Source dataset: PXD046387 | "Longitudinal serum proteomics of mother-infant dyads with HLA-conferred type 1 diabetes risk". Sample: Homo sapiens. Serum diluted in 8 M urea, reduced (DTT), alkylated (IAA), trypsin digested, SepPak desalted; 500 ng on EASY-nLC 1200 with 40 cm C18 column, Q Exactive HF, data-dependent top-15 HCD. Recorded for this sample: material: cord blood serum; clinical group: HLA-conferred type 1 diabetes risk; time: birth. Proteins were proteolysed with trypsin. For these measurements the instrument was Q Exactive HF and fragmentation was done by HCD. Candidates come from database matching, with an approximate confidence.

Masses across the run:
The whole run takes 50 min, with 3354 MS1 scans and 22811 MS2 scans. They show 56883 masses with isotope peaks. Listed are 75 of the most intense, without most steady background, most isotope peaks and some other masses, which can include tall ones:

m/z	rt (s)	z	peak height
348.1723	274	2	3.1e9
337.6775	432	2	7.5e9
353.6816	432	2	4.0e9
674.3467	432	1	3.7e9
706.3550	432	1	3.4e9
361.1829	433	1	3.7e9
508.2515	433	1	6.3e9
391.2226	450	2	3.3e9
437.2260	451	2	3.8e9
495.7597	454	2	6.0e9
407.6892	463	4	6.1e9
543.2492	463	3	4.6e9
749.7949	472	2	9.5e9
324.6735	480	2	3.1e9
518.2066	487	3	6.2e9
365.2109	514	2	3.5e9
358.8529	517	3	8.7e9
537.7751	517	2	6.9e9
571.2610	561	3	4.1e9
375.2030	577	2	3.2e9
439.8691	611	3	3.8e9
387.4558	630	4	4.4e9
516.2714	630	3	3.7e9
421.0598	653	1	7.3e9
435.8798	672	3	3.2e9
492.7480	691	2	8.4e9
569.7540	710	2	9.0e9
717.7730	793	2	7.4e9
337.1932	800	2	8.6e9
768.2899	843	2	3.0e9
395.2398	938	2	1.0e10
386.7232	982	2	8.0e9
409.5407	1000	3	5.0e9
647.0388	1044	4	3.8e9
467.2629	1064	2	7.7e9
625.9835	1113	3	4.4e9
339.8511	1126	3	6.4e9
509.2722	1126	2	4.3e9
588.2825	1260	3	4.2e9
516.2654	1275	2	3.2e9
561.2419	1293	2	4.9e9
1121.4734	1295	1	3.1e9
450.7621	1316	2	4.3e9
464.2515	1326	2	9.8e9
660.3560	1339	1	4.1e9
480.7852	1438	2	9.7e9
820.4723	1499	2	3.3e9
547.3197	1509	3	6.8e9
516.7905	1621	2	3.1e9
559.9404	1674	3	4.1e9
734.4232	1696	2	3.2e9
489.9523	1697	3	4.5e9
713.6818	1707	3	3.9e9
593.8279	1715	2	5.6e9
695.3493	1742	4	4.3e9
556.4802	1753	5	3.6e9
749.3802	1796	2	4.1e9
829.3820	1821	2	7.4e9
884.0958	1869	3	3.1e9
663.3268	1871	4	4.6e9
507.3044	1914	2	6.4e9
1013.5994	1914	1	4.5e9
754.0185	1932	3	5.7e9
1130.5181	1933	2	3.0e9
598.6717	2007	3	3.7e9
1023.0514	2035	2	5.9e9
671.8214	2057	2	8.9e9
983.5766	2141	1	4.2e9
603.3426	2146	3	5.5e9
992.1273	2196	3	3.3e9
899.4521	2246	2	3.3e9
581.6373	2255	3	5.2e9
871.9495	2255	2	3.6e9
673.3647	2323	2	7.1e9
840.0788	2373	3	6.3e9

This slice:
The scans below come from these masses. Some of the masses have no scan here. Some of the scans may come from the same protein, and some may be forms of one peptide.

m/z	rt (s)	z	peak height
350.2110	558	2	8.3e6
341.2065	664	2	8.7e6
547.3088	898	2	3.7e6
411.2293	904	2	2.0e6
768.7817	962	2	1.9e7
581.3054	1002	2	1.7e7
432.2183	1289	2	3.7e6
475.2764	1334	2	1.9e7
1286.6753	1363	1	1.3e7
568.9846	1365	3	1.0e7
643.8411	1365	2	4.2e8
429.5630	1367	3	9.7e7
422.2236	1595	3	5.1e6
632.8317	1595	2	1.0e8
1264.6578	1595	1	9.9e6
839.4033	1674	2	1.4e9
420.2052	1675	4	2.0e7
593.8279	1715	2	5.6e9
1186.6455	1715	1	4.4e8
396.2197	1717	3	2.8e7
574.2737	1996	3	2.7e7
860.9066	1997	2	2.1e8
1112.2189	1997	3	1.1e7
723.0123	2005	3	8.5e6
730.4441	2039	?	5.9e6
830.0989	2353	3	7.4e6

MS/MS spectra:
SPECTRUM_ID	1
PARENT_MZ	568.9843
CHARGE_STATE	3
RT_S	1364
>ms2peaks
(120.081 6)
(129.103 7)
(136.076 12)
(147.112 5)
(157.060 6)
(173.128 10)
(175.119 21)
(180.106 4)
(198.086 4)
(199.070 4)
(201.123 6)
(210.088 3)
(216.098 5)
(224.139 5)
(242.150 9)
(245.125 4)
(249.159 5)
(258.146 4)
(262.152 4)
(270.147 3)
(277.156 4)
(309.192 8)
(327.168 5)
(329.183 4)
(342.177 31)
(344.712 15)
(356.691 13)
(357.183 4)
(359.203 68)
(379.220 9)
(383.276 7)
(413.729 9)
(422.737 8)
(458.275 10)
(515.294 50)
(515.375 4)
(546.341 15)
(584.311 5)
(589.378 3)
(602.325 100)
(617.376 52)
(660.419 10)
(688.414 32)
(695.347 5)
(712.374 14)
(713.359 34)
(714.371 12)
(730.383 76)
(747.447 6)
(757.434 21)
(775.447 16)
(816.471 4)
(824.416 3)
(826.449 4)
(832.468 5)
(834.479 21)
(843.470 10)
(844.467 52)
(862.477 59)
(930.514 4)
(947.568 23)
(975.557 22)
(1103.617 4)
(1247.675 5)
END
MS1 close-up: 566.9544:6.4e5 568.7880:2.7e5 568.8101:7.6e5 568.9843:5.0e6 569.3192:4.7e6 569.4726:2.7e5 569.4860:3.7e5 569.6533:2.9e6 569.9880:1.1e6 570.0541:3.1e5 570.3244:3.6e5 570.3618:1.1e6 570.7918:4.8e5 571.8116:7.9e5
Best candidate: RLIYAASSLQSGVPSR, 0.99
Protein: Immunoglobulin kappa variable 1-17 (IGKV1-17, P01599)
Peak labels:
136.076	imm. Y
173.128	internal-SL-CO
175.119	y1
180.106	y3++
198.086	internal-QS-H2O
201.123	internal-SL
216.098	internal-QS
242.150	internal-LQ
245.125	y2-NH3
249.159	internal-IY-CO
262.152	y2
277.156	internal-IY
309.192	b5++
329.183	internal-SLQ
342.177	y3-NH3
344.712	b6++
356.691	y7-H2O++
357.183	y7-NH3++
359.203	y3
379.220	b7-H2O++
383.276	b3
413.729	y8-NH3++
422.737	b8-H2O++
458.275	y4
515.294	y5
546.341	b4
584.311	y6-H2O
589.378	a5
602.325	y6
617.376	b5
660.419	a6
688.414	b6
712.374	y7-H2O
713.359	y7-NH3
730.383	y7
747.447	a7
757.434	b7-H2O
775.447	b7
826.449	y8-NH3
834.479	a8
843.470	y8
844.467	b8-H2O
862.477	b8
947.568	a9
975.557	b9
1103.617	b10
1247.675	b12

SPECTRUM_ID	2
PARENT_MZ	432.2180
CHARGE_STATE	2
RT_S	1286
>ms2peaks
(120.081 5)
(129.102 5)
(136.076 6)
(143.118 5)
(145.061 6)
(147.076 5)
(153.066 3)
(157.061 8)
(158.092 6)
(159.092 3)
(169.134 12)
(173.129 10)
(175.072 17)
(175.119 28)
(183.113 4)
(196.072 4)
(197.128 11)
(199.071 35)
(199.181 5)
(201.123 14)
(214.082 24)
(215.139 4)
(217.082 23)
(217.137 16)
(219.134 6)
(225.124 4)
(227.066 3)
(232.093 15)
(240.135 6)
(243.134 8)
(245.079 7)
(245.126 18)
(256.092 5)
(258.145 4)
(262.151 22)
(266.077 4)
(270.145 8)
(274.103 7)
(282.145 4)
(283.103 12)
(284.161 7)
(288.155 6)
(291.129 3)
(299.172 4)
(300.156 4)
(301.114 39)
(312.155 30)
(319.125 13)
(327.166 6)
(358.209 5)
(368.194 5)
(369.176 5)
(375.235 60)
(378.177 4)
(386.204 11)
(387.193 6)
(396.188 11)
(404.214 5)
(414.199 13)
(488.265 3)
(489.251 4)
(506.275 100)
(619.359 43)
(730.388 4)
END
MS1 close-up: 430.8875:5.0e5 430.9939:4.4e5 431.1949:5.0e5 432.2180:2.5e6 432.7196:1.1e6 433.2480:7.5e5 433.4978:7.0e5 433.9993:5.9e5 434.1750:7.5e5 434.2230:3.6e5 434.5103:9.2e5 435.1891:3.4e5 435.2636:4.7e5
Best candidate: [Formyl]-DTLMISR, 0.75; or DT[Formyl]LMISR, 0.15
Protein: Immunoglobulin gamma-1 heavy chain (P0DOX5) (or a close relative)
Peak labels (first sequence):
158.092	y1-NH3
173.129	internal-IS-CO
175.119	y1
183.113	internal-IS-H2O
197.128	internal-TL-H2O
201.123	internal-IS
215.139	internal-TL
217.082	a2
227.066	b2-H2O
245.079	b2
245.126	y2-NH3
262.151	y2
358.209	y3-NH3
375.235	y3
488.265	y4-H2O
489.251	y4-NH3
506.275	y4
619.359	y5

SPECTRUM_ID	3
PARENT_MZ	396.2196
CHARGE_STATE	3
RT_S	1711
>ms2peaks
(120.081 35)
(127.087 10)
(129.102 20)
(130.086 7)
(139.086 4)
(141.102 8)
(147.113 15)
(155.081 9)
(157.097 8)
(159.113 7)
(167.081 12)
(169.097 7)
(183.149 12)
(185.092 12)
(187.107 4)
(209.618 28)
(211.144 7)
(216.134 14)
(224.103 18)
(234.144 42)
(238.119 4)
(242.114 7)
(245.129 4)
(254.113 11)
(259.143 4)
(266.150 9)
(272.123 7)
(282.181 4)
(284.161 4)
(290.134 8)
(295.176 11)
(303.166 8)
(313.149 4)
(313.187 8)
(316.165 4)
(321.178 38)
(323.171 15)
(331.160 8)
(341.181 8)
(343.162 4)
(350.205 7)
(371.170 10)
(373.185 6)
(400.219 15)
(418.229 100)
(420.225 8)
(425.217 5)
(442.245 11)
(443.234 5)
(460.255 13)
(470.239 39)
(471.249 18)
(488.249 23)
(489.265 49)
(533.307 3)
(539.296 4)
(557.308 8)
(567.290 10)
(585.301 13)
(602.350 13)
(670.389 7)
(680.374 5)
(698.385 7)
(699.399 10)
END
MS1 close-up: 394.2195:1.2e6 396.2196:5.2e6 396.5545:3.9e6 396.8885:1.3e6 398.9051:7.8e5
Best candidate: GPSVFPLAPSSK, 0.99
Protein: Immunoglobulin gamma-1 heavy chain (P0DOX5) (or a close relative)
Peak labels:
120.081	imm. F
127.087	a2
129.102	y1-H2O
130.086	y1-NH3
141.102	internal-AP-CO
147.113	y1
155.081	b2
157.097	internal-PS-CO
159.113	internal-SV-CO
167.081	internal-PS-H2O
169.097	internal-AP
183.149	internal-PL-CO
185.092	internal-PS
187.107	internal-SV
209.618	y4++
211.144	internal-PL
216.134	y2-H2O
224.103	b3-H2O
234.144	y2
242.114	b3
245.129	internal-FP
254.113	internal-PSS-H2O
266.150	internal-PSV-H2O
272.123	internal-PSS
282.181	internal-PLA
284.161	internal-PSV
303.166	y3-H2O
313.187	a4
321.178	y3
323.171	b4-H2O
341.181	b4
343.162	internal-APSS
350.205	y7++
400.219	y4-H2O
418.229	y4
460.255	a5
470.239	b5-H2O
488.249	b5
489.265	y5
557.308	a6
567.290	b6-H2O
585.301	b6
602.350	y6
670.389	a7
680.374	b7-H2O
698.385	b7
699.399	y7

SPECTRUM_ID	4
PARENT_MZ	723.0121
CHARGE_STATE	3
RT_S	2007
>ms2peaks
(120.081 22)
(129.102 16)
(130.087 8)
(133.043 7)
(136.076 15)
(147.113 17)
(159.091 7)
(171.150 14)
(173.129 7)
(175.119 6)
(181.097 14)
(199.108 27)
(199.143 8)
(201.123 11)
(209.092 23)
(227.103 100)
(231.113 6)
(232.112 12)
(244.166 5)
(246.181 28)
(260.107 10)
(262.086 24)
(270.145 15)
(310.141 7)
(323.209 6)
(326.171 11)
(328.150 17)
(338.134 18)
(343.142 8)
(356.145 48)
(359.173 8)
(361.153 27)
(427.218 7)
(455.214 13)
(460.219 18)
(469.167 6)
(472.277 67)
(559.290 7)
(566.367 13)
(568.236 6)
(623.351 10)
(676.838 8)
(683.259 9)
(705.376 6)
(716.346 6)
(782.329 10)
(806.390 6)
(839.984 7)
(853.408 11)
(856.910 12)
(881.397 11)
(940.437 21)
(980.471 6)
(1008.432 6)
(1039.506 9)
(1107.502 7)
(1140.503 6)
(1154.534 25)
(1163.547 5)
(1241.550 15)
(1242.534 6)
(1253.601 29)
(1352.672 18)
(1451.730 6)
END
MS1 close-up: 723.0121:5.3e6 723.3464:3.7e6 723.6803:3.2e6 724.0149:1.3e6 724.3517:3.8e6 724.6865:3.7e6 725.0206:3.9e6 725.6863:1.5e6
Best candidate: [Formyl]-TPEVTC[Carbamidomethyl]VVVDVSHEDPEVK, 0.75; or T[Formyl]PEVTC[Carbamidomethyl]VVVDVSHEDPEVK, 0.10
Protein: Immunoglobulin gamma-1 heavy chain (P0DOX5) (or a close relative)
Peak labels (first sequence):
129.102	y1-H2O
130.087	y1-NH3
133.043	imm. C(cam)
147.113	y1
171.150	internal-VV-CO
173.129	internal-VT-CO
199.108	a2
199.143	internal-VV
201.123	internal-VT
209.092	b2-H2O
227.103	b2
232.112	internal-C[Carbamidomethyl]V-CO
246.181	y2
260.107	internal-C[Carbamidomethyl]V
262.086	internal-TC[Carbamidomethyl]
326.171	internal-PEV
328.150	a3
338.134	b3-H2O
343.142	internal-VTC[Carbamidomethyl]-H2O
356.145	b3
359.173	internal-C[Carbamidomethyl]VV
361.153	internal-VTC[Carbamidomethyl]
427.218	a4
455.214	b4
460.219	internal-VTC[Carbamidomethyl]V
469.167	internal-SHED
472.277	y4
676.838	y12++
716.346	y6
806.390	y14++
853.408	y7
856.910	y15++
940.437	y8
1039.506	y9
1154.534	y10
1253.601	y11
1352.672	y12
1451.730	y13

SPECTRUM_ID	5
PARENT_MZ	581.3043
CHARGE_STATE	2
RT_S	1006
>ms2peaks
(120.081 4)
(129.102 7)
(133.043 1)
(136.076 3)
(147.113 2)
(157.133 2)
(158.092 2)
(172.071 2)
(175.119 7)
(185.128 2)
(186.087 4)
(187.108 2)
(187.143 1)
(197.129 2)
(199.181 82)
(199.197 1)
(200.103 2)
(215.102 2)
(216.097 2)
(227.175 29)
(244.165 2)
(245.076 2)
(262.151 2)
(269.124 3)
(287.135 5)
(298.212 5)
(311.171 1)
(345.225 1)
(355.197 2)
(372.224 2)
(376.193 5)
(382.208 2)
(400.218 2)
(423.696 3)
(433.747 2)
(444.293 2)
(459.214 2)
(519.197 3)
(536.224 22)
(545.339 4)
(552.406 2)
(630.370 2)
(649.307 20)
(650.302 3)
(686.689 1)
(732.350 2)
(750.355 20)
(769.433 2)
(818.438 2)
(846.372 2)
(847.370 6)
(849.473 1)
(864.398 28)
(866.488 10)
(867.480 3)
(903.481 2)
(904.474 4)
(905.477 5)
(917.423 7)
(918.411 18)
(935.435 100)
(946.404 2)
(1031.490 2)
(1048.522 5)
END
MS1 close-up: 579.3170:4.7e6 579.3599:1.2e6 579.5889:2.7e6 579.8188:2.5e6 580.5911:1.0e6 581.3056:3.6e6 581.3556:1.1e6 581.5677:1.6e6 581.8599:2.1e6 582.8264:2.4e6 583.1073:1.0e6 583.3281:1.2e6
Best candidate: LIANTLC[Carbamidomethyl]NSR, 0.99
Protein: Factor VII-activating protease (HABP2, Q14520)
Peak labels:
133.043	imm. C(cam)
157.133	internal-IA-CO
158.092	y1-NH3
175.119	y1
185.128	internal-IA
186.087	internal-AN
199.181	a2
216.097	internal-NT
227.175	b2
262.151	y2
269.124	internal-ANT-H2O
287.135	internal-ANT
298.212	b3
376.193	y3
400.218	internal-IANT
423.696	y7-H2O++
459.214	y8-H2O++
519.197	y4-NH3
536.224	y4
649.307	y5
732.350	y6-H2O
750.355	y6
847.370	y7-NH3
864.398	y7
917.423	y8-H2O
918.411	y8-NH3
935.435	y8
1031.490	y9-NH3
1048.522	y9

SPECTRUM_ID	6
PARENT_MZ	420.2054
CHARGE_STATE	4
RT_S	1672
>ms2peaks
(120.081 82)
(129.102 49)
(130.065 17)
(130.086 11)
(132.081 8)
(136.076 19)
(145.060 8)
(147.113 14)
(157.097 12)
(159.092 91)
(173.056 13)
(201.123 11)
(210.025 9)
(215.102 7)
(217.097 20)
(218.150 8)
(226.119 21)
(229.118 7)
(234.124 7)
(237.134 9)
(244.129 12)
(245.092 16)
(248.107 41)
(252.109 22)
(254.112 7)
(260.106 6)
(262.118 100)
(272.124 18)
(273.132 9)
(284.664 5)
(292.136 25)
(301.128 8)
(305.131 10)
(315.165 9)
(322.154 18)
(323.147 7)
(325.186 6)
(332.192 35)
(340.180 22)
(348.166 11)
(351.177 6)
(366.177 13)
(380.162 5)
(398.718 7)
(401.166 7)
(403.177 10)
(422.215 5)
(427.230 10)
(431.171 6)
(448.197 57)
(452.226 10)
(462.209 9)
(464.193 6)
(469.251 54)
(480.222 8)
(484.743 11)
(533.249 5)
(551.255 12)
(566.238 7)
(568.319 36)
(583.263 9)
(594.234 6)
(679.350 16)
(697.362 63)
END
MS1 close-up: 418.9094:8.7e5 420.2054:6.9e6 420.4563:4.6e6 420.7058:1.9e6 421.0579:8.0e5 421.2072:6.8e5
Best candidate: FNWYVDGVEVHNAK, 0.99
Protein: Immunoglobulin gamma-1 heavy chain (P0DOX5) (or a close relative)
Peak labels:
120.081	imm. F
129.102	y1-H2O
130.086	y1-NH3
136.076	imm. Y
145.060	internal-DG-CO
147.113	y1
157.097	internal-GV
159.092	imm. W
173.056	internal-DG
201.123	y2-NH3
215.102	internal-VD
218.150	y2
229.118	internal-VE
234.124	a2
237.134	internal-VH
245.092	b2-NH3
252.109	internal-HN
262.118	b2
272.124	internal-VDG
273.132	internal-NW-CO
284.664	y5++
301.128	internal-NW
315.165	y3-NH3
323.147	internal-HNA
332.192	y3
340.180	y6-H2O++
348.166	internal-EVH-H2O
351.177	internal-VHN
366.177	internal-EVH
398.718	y7++
401.166	internal-DGVE
422.215	internal-VHNA
427.230	y8++
431.171	b3-NH3
448.197	b3
452.226	y4-NH3
464.193	internal-NWY
469.251	y4
480.222	internal-EVHN
484.743	y9++
568.319	y5
594.234	b4-NH3
679.350	y6-H2O
697.362	y6

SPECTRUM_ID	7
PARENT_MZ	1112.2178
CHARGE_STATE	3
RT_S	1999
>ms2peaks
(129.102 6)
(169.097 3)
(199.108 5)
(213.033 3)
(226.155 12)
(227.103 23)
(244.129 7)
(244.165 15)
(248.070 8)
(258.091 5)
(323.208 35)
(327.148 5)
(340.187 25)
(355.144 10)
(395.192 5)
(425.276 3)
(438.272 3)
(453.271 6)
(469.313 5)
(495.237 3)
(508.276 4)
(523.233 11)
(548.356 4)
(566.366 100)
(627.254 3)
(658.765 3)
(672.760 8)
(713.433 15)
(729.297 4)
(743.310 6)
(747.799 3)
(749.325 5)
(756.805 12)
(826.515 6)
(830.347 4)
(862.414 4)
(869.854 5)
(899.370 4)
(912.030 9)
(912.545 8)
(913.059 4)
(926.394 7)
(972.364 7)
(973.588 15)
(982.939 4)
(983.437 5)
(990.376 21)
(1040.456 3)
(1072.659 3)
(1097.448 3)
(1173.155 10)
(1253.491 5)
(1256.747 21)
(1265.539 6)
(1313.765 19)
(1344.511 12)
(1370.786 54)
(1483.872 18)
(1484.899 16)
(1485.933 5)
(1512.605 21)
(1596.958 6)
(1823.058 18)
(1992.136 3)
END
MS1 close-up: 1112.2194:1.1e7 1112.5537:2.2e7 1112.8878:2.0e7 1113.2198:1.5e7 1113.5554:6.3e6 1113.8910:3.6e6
Best candidate: SC[Carbamidomethyl]DKTHTC[Carbamidomethyl]PPC[Carbamidomethyl]PAPELLGGPSVFLFPPKPK, 0.99
Protein: Immunoglobulin gamma-1 heavy chain (P0DOX5) (or a close relative)
Peak labels:
129.102	y1-H2O
169.097	internal-PA
199.108	internal-PE-CO
226.155	y2-H2O
227.103	internal-PE
244.129	internal-DK
244.165	y2
248.070	b2
258.091	internal-C[Carbamidomethyl]P
323.208	internal-PPK
340.187	internal-PEL
355.144	internal-C[Carbamidomethyl]PP
395.192	internal-PAPE
453.271	internal-PELL
469.313	y4
508.276	internal-PAPEL
523.233	internal-PPC[Carbamidomethyl]PA
566.366	y5
672.760	b11++
713.433	y6
729.297	b6
747.799	b13-H2O++
756.805	b13++
826.515	y7
830.347	b7
869.854	b15++
912.030	y17++
926.394	b16++
972.364	b8-H2O
973.588	y8
982.939	b17++
983.437	b17++ 13C
990.376	b8
1072.659	y9
1173.155	y22++
1256.747	y11
1313.765	y12
1344.511	b11
1370.786	y13
1483.872	y14
1512.605	b13
1596.958	y15
1823.058	y17

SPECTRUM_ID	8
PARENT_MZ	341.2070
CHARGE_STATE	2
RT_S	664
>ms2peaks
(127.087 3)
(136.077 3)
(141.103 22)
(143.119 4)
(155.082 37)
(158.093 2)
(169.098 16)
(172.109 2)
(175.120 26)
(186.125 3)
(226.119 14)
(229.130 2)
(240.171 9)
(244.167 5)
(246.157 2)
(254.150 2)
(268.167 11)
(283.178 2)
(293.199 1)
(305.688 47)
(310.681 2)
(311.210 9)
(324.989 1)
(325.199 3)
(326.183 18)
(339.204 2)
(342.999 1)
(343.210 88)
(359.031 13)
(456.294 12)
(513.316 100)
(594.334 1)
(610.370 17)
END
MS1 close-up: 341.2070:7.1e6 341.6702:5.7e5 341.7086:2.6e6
Best candidate: AT[Dehydrated]ALPAR, 0.90
Protein: Pre-mRNA-splicing factor SYF1 (XAB2, Q9HCS7)
Peak labels:
127.087	a2
141.103	internal-PA-CO
155.082	b2
158.093	y1-NH3
169.098	internal-PA
175.120	y1
226.119	b3
229.130	y2-NH3
246.157	y2
268.167	internal-T[Dehydrated]AL
305.688	y6++
311.210	a4
325.199	y3-H2O
326.183	y3-NH3
339.204	b4
343.210	y3
456.294	y4
610.370	y6

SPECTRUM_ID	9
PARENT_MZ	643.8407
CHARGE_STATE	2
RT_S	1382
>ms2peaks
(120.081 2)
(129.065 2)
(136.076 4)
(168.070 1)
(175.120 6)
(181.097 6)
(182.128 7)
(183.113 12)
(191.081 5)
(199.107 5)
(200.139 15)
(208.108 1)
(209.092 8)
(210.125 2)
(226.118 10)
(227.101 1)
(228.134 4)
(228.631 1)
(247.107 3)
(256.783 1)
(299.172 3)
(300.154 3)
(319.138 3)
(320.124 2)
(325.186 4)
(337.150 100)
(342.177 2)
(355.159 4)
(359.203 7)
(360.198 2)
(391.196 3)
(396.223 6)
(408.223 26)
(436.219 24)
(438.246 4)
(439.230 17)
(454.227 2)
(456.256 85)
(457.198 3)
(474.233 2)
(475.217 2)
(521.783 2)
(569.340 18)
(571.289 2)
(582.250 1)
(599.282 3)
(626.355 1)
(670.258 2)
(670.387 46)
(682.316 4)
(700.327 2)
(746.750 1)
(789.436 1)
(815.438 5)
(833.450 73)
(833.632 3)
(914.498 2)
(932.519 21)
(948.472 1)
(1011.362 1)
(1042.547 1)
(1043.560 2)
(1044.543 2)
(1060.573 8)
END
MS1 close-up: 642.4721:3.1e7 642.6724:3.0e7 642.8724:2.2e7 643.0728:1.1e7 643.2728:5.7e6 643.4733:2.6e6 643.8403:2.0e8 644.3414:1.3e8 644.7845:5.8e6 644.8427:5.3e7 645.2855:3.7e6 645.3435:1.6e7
Best candidate: EPQVYTLPPSR, 0.99
Protein: Immunoglobulin gamma-1 heavy chain (P0DOX5) (or a close relative)
Peak labels:
136.076	imm. Y
175.120	y1
199.107	a2
200.139	internal-QV-CO
209.092	b2-H2O
226.118	internal-PQ
227.101	b2
228.134	internal-QV
325.186	internal-PQV
337.150	b3-H2O
342.177	y3-NH3
355.159	b3
359.203	y3
391.196	internal-QVY
408.223	y7-H2O++
436.219	b4-H2O
438.246	y4-H2O
439.230	y4-NH3
454.227	b4
456.256	y4
521.783	y9-H2O++
569.340	y5
599.282	b5-H2O
670.387	y6
700.327	b6-H2O
815.438	y7-H2O
833.450	y7
932.519	y8
1043.560	y9-NH3
1060.573	y9

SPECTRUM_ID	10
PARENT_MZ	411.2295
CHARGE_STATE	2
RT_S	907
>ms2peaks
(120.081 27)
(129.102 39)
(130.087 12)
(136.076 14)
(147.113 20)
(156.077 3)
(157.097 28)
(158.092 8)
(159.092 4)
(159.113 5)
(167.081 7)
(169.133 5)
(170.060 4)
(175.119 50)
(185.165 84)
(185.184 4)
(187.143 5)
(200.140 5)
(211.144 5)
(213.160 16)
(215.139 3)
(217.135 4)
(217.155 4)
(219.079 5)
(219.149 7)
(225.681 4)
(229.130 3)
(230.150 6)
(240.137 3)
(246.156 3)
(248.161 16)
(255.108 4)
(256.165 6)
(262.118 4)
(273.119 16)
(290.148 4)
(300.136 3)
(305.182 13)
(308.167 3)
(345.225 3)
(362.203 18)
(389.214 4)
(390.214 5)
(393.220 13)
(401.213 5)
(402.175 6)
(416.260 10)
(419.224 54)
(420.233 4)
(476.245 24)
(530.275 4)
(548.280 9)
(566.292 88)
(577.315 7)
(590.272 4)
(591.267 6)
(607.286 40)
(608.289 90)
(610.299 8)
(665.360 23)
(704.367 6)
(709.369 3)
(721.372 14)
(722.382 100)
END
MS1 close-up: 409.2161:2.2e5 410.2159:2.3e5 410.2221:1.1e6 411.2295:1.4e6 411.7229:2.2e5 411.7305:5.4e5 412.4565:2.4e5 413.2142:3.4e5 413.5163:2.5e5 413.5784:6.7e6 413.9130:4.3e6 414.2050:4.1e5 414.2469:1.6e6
Best candidate: VGVYLDR, 0.99
Protein: E3 ubiquitin-protein ligase TRIM4 (TRIM4, Q9C037)
Peak labels:
129.102	a2
136.076	imm. Y
157.097	b2
158.092	y1-NH3
175.119	y1
256.165	b3
273.119	y2-NH3
290.148	y2
401.213	b4-H2O
419.224	b4
548.280	y4-H2O
566.292	y4
665.360	y5
704.367	y6-H2O
722.382	y6

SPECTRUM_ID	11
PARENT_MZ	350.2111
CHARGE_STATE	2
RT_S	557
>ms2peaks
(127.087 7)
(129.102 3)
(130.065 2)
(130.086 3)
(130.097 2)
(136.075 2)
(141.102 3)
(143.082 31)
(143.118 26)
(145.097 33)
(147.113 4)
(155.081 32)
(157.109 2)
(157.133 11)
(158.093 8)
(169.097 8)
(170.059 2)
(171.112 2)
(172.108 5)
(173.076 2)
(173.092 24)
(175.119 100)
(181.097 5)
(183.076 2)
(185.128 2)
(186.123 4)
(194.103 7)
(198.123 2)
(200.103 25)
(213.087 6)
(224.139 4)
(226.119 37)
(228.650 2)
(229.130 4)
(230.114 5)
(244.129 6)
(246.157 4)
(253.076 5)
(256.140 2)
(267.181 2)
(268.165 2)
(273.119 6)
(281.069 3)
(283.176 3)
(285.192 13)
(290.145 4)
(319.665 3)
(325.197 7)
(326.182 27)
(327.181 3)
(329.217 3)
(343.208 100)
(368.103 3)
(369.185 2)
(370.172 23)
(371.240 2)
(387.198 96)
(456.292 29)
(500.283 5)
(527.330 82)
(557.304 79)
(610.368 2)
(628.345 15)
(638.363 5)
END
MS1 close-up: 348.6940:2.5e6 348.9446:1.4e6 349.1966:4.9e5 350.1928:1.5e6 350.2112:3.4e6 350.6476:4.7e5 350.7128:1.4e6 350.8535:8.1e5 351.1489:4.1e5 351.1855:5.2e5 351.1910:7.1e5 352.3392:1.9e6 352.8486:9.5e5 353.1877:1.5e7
Compared with scan 8, the neutral mass is about 18.01 Da heavier. Recurring here: scan 8's y1, y2, y3 and y4. Moved by the same mass: scan 8's b2 to 173.092, b3 to 244.129.
Best candidate: ATALPAR, 0.98
Protein: Pre-mRNA-splicing factor SYF1 (XAB2, Q9HCS7)
Peak labels:
141.102	internal-PA-CO
145.097	a2
155.081	b2-H2O
157.109	y1-H2O
157.133	internal-AL-CO
158.093	y1-NH3
169.097	internal-PA
173.092	b2
175.119	y1
185.128	internal-AL
226.119	b3-H2O
228.650	y4++
229.130	y2-NH3
244.129	b3
246.157	y2
325.197	y3-H2O
326.182	y3-NH3
343.208	y3
456.292	y4
527.330	y5
610.368	y6-H2O

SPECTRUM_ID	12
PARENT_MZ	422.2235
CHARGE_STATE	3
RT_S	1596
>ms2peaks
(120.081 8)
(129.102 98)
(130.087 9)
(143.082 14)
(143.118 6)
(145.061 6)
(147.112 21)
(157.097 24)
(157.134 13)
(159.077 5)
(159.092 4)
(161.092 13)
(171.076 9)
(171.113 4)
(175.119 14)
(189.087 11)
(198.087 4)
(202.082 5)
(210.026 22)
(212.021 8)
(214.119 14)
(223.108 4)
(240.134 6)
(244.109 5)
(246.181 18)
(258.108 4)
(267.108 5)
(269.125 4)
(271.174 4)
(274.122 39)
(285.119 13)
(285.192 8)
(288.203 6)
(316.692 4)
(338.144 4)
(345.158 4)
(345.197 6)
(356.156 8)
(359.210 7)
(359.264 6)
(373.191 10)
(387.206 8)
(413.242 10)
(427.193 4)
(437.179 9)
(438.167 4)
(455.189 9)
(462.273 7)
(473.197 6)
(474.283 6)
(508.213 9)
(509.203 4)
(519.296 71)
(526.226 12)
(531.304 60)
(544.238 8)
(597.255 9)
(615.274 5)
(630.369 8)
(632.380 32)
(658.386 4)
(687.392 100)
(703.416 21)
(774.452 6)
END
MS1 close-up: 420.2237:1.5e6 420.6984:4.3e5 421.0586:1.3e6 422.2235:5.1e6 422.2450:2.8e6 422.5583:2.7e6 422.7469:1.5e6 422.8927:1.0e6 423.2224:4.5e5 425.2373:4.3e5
Best candidate: STSGGTAALGCLVK, 0.99
Protein: Immunoglobulin gamma-1 heavy chain (P0DOX5) (or a close relative)
Peak labels:
129.102	y1-H2O
130.087	y1-NH3
147.112	y1
161.092	a2
171.076	b2-H2O
189.087	b2
202.082	internal-SGG
246.181	y2
258.108	b3-H2O
274.122	internal-LGC
316.692	y6++
345.158	internal-ALGC
359.264	y3
373.191	internal-GCLV
387.206	internal-LGCL
462.273	y4
473.197	b6-H2O
519.296	y5
544.238	b7-H2O
615.274	b8-H2O
632.380	y6
703.416	y7
774.452	y8

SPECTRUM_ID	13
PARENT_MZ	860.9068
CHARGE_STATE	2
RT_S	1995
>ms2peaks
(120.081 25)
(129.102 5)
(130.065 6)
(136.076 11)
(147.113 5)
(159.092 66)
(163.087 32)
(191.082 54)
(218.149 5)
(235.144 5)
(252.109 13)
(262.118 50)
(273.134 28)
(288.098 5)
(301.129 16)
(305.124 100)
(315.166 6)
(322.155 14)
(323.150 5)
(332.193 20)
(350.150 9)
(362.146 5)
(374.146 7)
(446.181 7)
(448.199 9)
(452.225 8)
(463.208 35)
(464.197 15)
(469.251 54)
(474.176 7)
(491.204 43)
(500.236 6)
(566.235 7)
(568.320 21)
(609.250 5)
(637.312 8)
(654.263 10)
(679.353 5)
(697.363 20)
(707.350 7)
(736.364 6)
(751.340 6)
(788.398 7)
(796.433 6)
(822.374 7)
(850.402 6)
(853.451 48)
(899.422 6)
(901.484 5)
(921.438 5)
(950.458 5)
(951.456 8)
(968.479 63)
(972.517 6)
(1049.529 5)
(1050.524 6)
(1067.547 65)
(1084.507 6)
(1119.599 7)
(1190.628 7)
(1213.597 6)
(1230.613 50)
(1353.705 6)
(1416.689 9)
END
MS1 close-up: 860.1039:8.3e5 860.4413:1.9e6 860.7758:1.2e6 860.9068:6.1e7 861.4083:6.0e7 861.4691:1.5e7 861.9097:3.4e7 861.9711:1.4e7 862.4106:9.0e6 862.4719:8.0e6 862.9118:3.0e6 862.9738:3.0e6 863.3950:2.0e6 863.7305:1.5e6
Compared with scan 6, this peptide measures about 43.01 Da heavier. The peaks in common include scan 6's y1, y2, y3, y4, y5 and y6. Moved by the same mass: that scan's b2 to 305.124, b3 to 491.204.
Best candidate: [Carbamyl]-FNWYVDGVEVHNAK, 0.90
Protein: Immunoglobulin gamma-1 heavy chain (P0DOX5) (or a close relative)
Peak labels:
120.081	imm. F
129.102	y1-H2O
136.076	imm. Y
147.113	y1
159.092	imm. W
163.087	a1
191.082	b1
218.149	y2
252.109	internal-HN
273.134	internal-NW-CO
288.098	b2-NH3
301.129	internal-NW
305.124	b2
315.166	y3-NH3
322.155	internal-WY-CO
332.193	y3
350.150	internal-WY
452.225	y4-NH3
463.208	a3
469.251	y4
474.176	b3-NH3
491.204	b3
568.320	y5
654.263	b4
679.353	y6-H2O
697.363	y6
796.433	y7
853.451	y8
951.456	y9-NH3
968.479	y9
1049.529	y10-H2O
1050.524	y10-NH3
1067.547	y10
1230.613	y11
1416.689	y12

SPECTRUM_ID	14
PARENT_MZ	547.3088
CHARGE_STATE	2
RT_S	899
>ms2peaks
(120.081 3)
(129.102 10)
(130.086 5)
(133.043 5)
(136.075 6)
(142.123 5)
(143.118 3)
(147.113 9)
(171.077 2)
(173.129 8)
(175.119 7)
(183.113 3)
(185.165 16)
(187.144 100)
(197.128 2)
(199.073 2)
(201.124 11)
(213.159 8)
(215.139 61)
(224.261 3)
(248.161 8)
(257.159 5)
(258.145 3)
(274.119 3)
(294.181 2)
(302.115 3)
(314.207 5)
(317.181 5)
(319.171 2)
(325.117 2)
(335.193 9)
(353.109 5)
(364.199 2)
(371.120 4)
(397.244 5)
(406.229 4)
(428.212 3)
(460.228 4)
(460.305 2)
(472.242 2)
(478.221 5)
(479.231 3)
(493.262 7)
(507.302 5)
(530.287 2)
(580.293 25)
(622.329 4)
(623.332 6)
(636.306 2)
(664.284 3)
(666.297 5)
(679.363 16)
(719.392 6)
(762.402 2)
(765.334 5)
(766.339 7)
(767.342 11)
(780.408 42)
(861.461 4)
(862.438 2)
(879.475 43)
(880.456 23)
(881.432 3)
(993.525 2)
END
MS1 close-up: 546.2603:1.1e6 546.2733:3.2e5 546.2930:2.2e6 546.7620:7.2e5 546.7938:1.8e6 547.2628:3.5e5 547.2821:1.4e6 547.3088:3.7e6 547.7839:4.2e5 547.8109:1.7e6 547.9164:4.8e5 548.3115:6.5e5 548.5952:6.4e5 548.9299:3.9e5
Best candidate: TLVTVSSASTK, 0.99
Protein: Immunoglobulin gamma-1 heavy chain (P0DOX5)
Peak labels:
129.102	y1-H2O
130.086	y1-NH3
147.113	y1
173.129	internal-VT-CO
183.113	internal-VT-H2O
185.165	internal-LV-CO
187.144	a2
197.128	b2-H2O
201.124	internal-VT
213.159	internal-LV
215.139	b2
248.161	y2
314.207	b3
317.181	y3-H2O
335.193	y3
397.244	b4-H2O
406.229	y4
493.262	y5
580.293	y6
679.363	y7
762.402	y8-H2O
780.408	y8
861.461	y9-H2O
879.475	y9

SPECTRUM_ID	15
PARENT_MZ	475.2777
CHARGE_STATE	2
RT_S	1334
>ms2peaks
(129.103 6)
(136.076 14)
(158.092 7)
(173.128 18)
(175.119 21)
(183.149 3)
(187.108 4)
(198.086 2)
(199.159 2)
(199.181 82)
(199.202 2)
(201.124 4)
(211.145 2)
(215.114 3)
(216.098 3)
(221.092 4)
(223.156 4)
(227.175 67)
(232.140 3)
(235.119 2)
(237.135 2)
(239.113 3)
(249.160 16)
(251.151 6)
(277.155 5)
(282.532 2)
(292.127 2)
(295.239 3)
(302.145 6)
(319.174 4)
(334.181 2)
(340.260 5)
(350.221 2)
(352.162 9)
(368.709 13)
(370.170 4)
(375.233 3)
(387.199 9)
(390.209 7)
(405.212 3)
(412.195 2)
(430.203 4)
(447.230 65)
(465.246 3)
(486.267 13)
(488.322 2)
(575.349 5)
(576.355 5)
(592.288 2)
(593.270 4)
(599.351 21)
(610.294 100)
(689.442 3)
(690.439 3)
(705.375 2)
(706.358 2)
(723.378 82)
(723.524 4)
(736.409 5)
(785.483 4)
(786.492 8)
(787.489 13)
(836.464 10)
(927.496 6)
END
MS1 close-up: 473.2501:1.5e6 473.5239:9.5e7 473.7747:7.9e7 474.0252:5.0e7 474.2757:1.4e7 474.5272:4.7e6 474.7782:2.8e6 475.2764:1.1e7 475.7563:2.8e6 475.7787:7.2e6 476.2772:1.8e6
Best candidate: LLLYH[Oxidation]FK, 0.55
Protein: E3 ubiquitin-protein ligase TRIM4 (TRIM4, Q9C037), if the peptide is right
Peak labels:
129.103	y1-H2O
136.076	imm. Y
199.181	a2
227.175	b2
277.155	y2-NH3
340.260	b3
430.203	y3-NH3
447.230	y3
592.288	y4-H2O
593.270	y4-NH3
610.294	y4
706.358	y5-NH3
723.378	y5
836.464	y6

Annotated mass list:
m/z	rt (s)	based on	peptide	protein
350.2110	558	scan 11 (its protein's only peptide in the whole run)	ATALPAR	XAB2 (rests on one peptide)
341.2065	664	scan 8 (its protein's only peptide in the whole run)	AT[Dehydrated]ALPAR	XAB2 (rests on one peptide)
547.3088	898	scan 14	TLVTVSSASTK	Immunoglobulin gamma-1 heavy chain (P0DOX5)
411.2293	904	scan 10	VGVYLDR	TRIM4
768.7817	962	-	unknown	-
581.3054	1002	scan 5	LIANTLC[Carbamidomethyl]NSR	HABP2
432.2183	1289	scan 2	[Formyl]-DTLMISR (site uncertain)	Immunoglobulin gamma-1 heavy chain (P0DOX5) (or a close relative)
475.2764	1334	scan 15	LLLYH[Oxidation]FK (uncertain)	TRIM4, if the peptide is right
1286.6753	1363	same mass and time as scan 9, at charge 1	EPQVYTLPPSR	Immunoglobulin gamma-1 heavy chain (P0DOX5) (or a close relative)
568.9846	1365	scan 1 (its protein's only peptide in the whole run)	RLIYAASSLQSGVPSR	IGKV1-17 (rests on one peptide)
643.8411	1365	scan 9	EPQVYTLPPSR	Immunoglobulin gamma-1 heavy chain (P0DOX5) (or a close relative)
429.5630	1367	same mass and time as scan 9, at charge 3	EPQVYTLPPSR	Immunoglobulin gamma-1 heavy chain (P0DOX5) (or a close relative)
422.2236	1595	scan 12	STSGGTAALGCLVK	Immunoglobulin gamma-1 heavy chain (P0DOX5) (or a close relative)
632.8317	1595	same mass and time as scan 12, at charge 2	STSGGTAALGCLVK	Immunoglobulin gamma-1 heavy chain (P0DOX5) (or a close relative)
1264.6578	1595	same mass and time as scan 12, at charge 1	STSGGTAALGCLVK	Immunoglobulin gamma-1 heavy chain (P0DOX5) (or a close relative)
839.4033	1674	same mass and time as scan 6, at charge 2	FNWYVDGVEVHNAK	Immunoglobulin gamma-1 heavy chain (P0DOX5) (or a close relative)
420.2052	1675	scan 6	FNWYVDGVEVHNAK	Immunoglobulin gamma-1 heavy chain (P0DOX5) (or a close relative)
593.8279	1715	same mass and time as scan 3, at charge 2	GPSVFPLAPSSK	Immunoglobulin gamma-1 heavy chain (P0DOX5) (or a close relative)
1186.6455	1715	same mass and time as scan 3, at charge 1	GPSVFPLAPSSK	Immunoglobulin gamma-1 heavy chain (P0DOX5) (or a close relative)
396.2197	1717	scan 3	GPSVFPLAPSSK	Immunoglobulin gamma-1 heavy chain (P0DOX5) (or a close relative)
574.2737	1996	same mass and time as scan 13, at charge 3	[Carbamyl]-FNWYVDGVEVHNAK	Immunoglobulin gamma-1 heavy chain (P0DOX5) (or a close relative)
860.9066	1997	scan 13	[Carbamyl]-FNWYVDGVEVHNAK	Immunoglobulin gamma-1 heavy chain (P0DOX5) (or a close relative)
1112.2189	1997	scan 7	SC[Carbamidomethyl]DKTHTC[Carbamidomethyl]PPC[Carbamidomethyl]PAPELLGGPSVFLFPPKPK	Immunoglobulin gamma-1 heavy chain (P0DOX5) (or a close relative)
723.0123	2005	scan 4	[Formyl]-TPEVTC[Carbamidomethyl]VVVDVSHEDPEVK (site uncertain)	Immunoglobulin gamma-1 heavy chain (P0DOX5) (or a close relative)
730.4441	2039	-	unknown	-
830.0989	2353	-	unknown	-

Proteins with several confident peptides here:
- Scans 2, 3, 4, 6, 7, 9, 12, 13 and 14: 8 peptides of Immunoglobulin gamma-1 heavy chain (P0DOX5). These scans cover residues 113-149, 221-290 and 347-357 of its 449 residues. 7 of the peptides could also come from a close relative.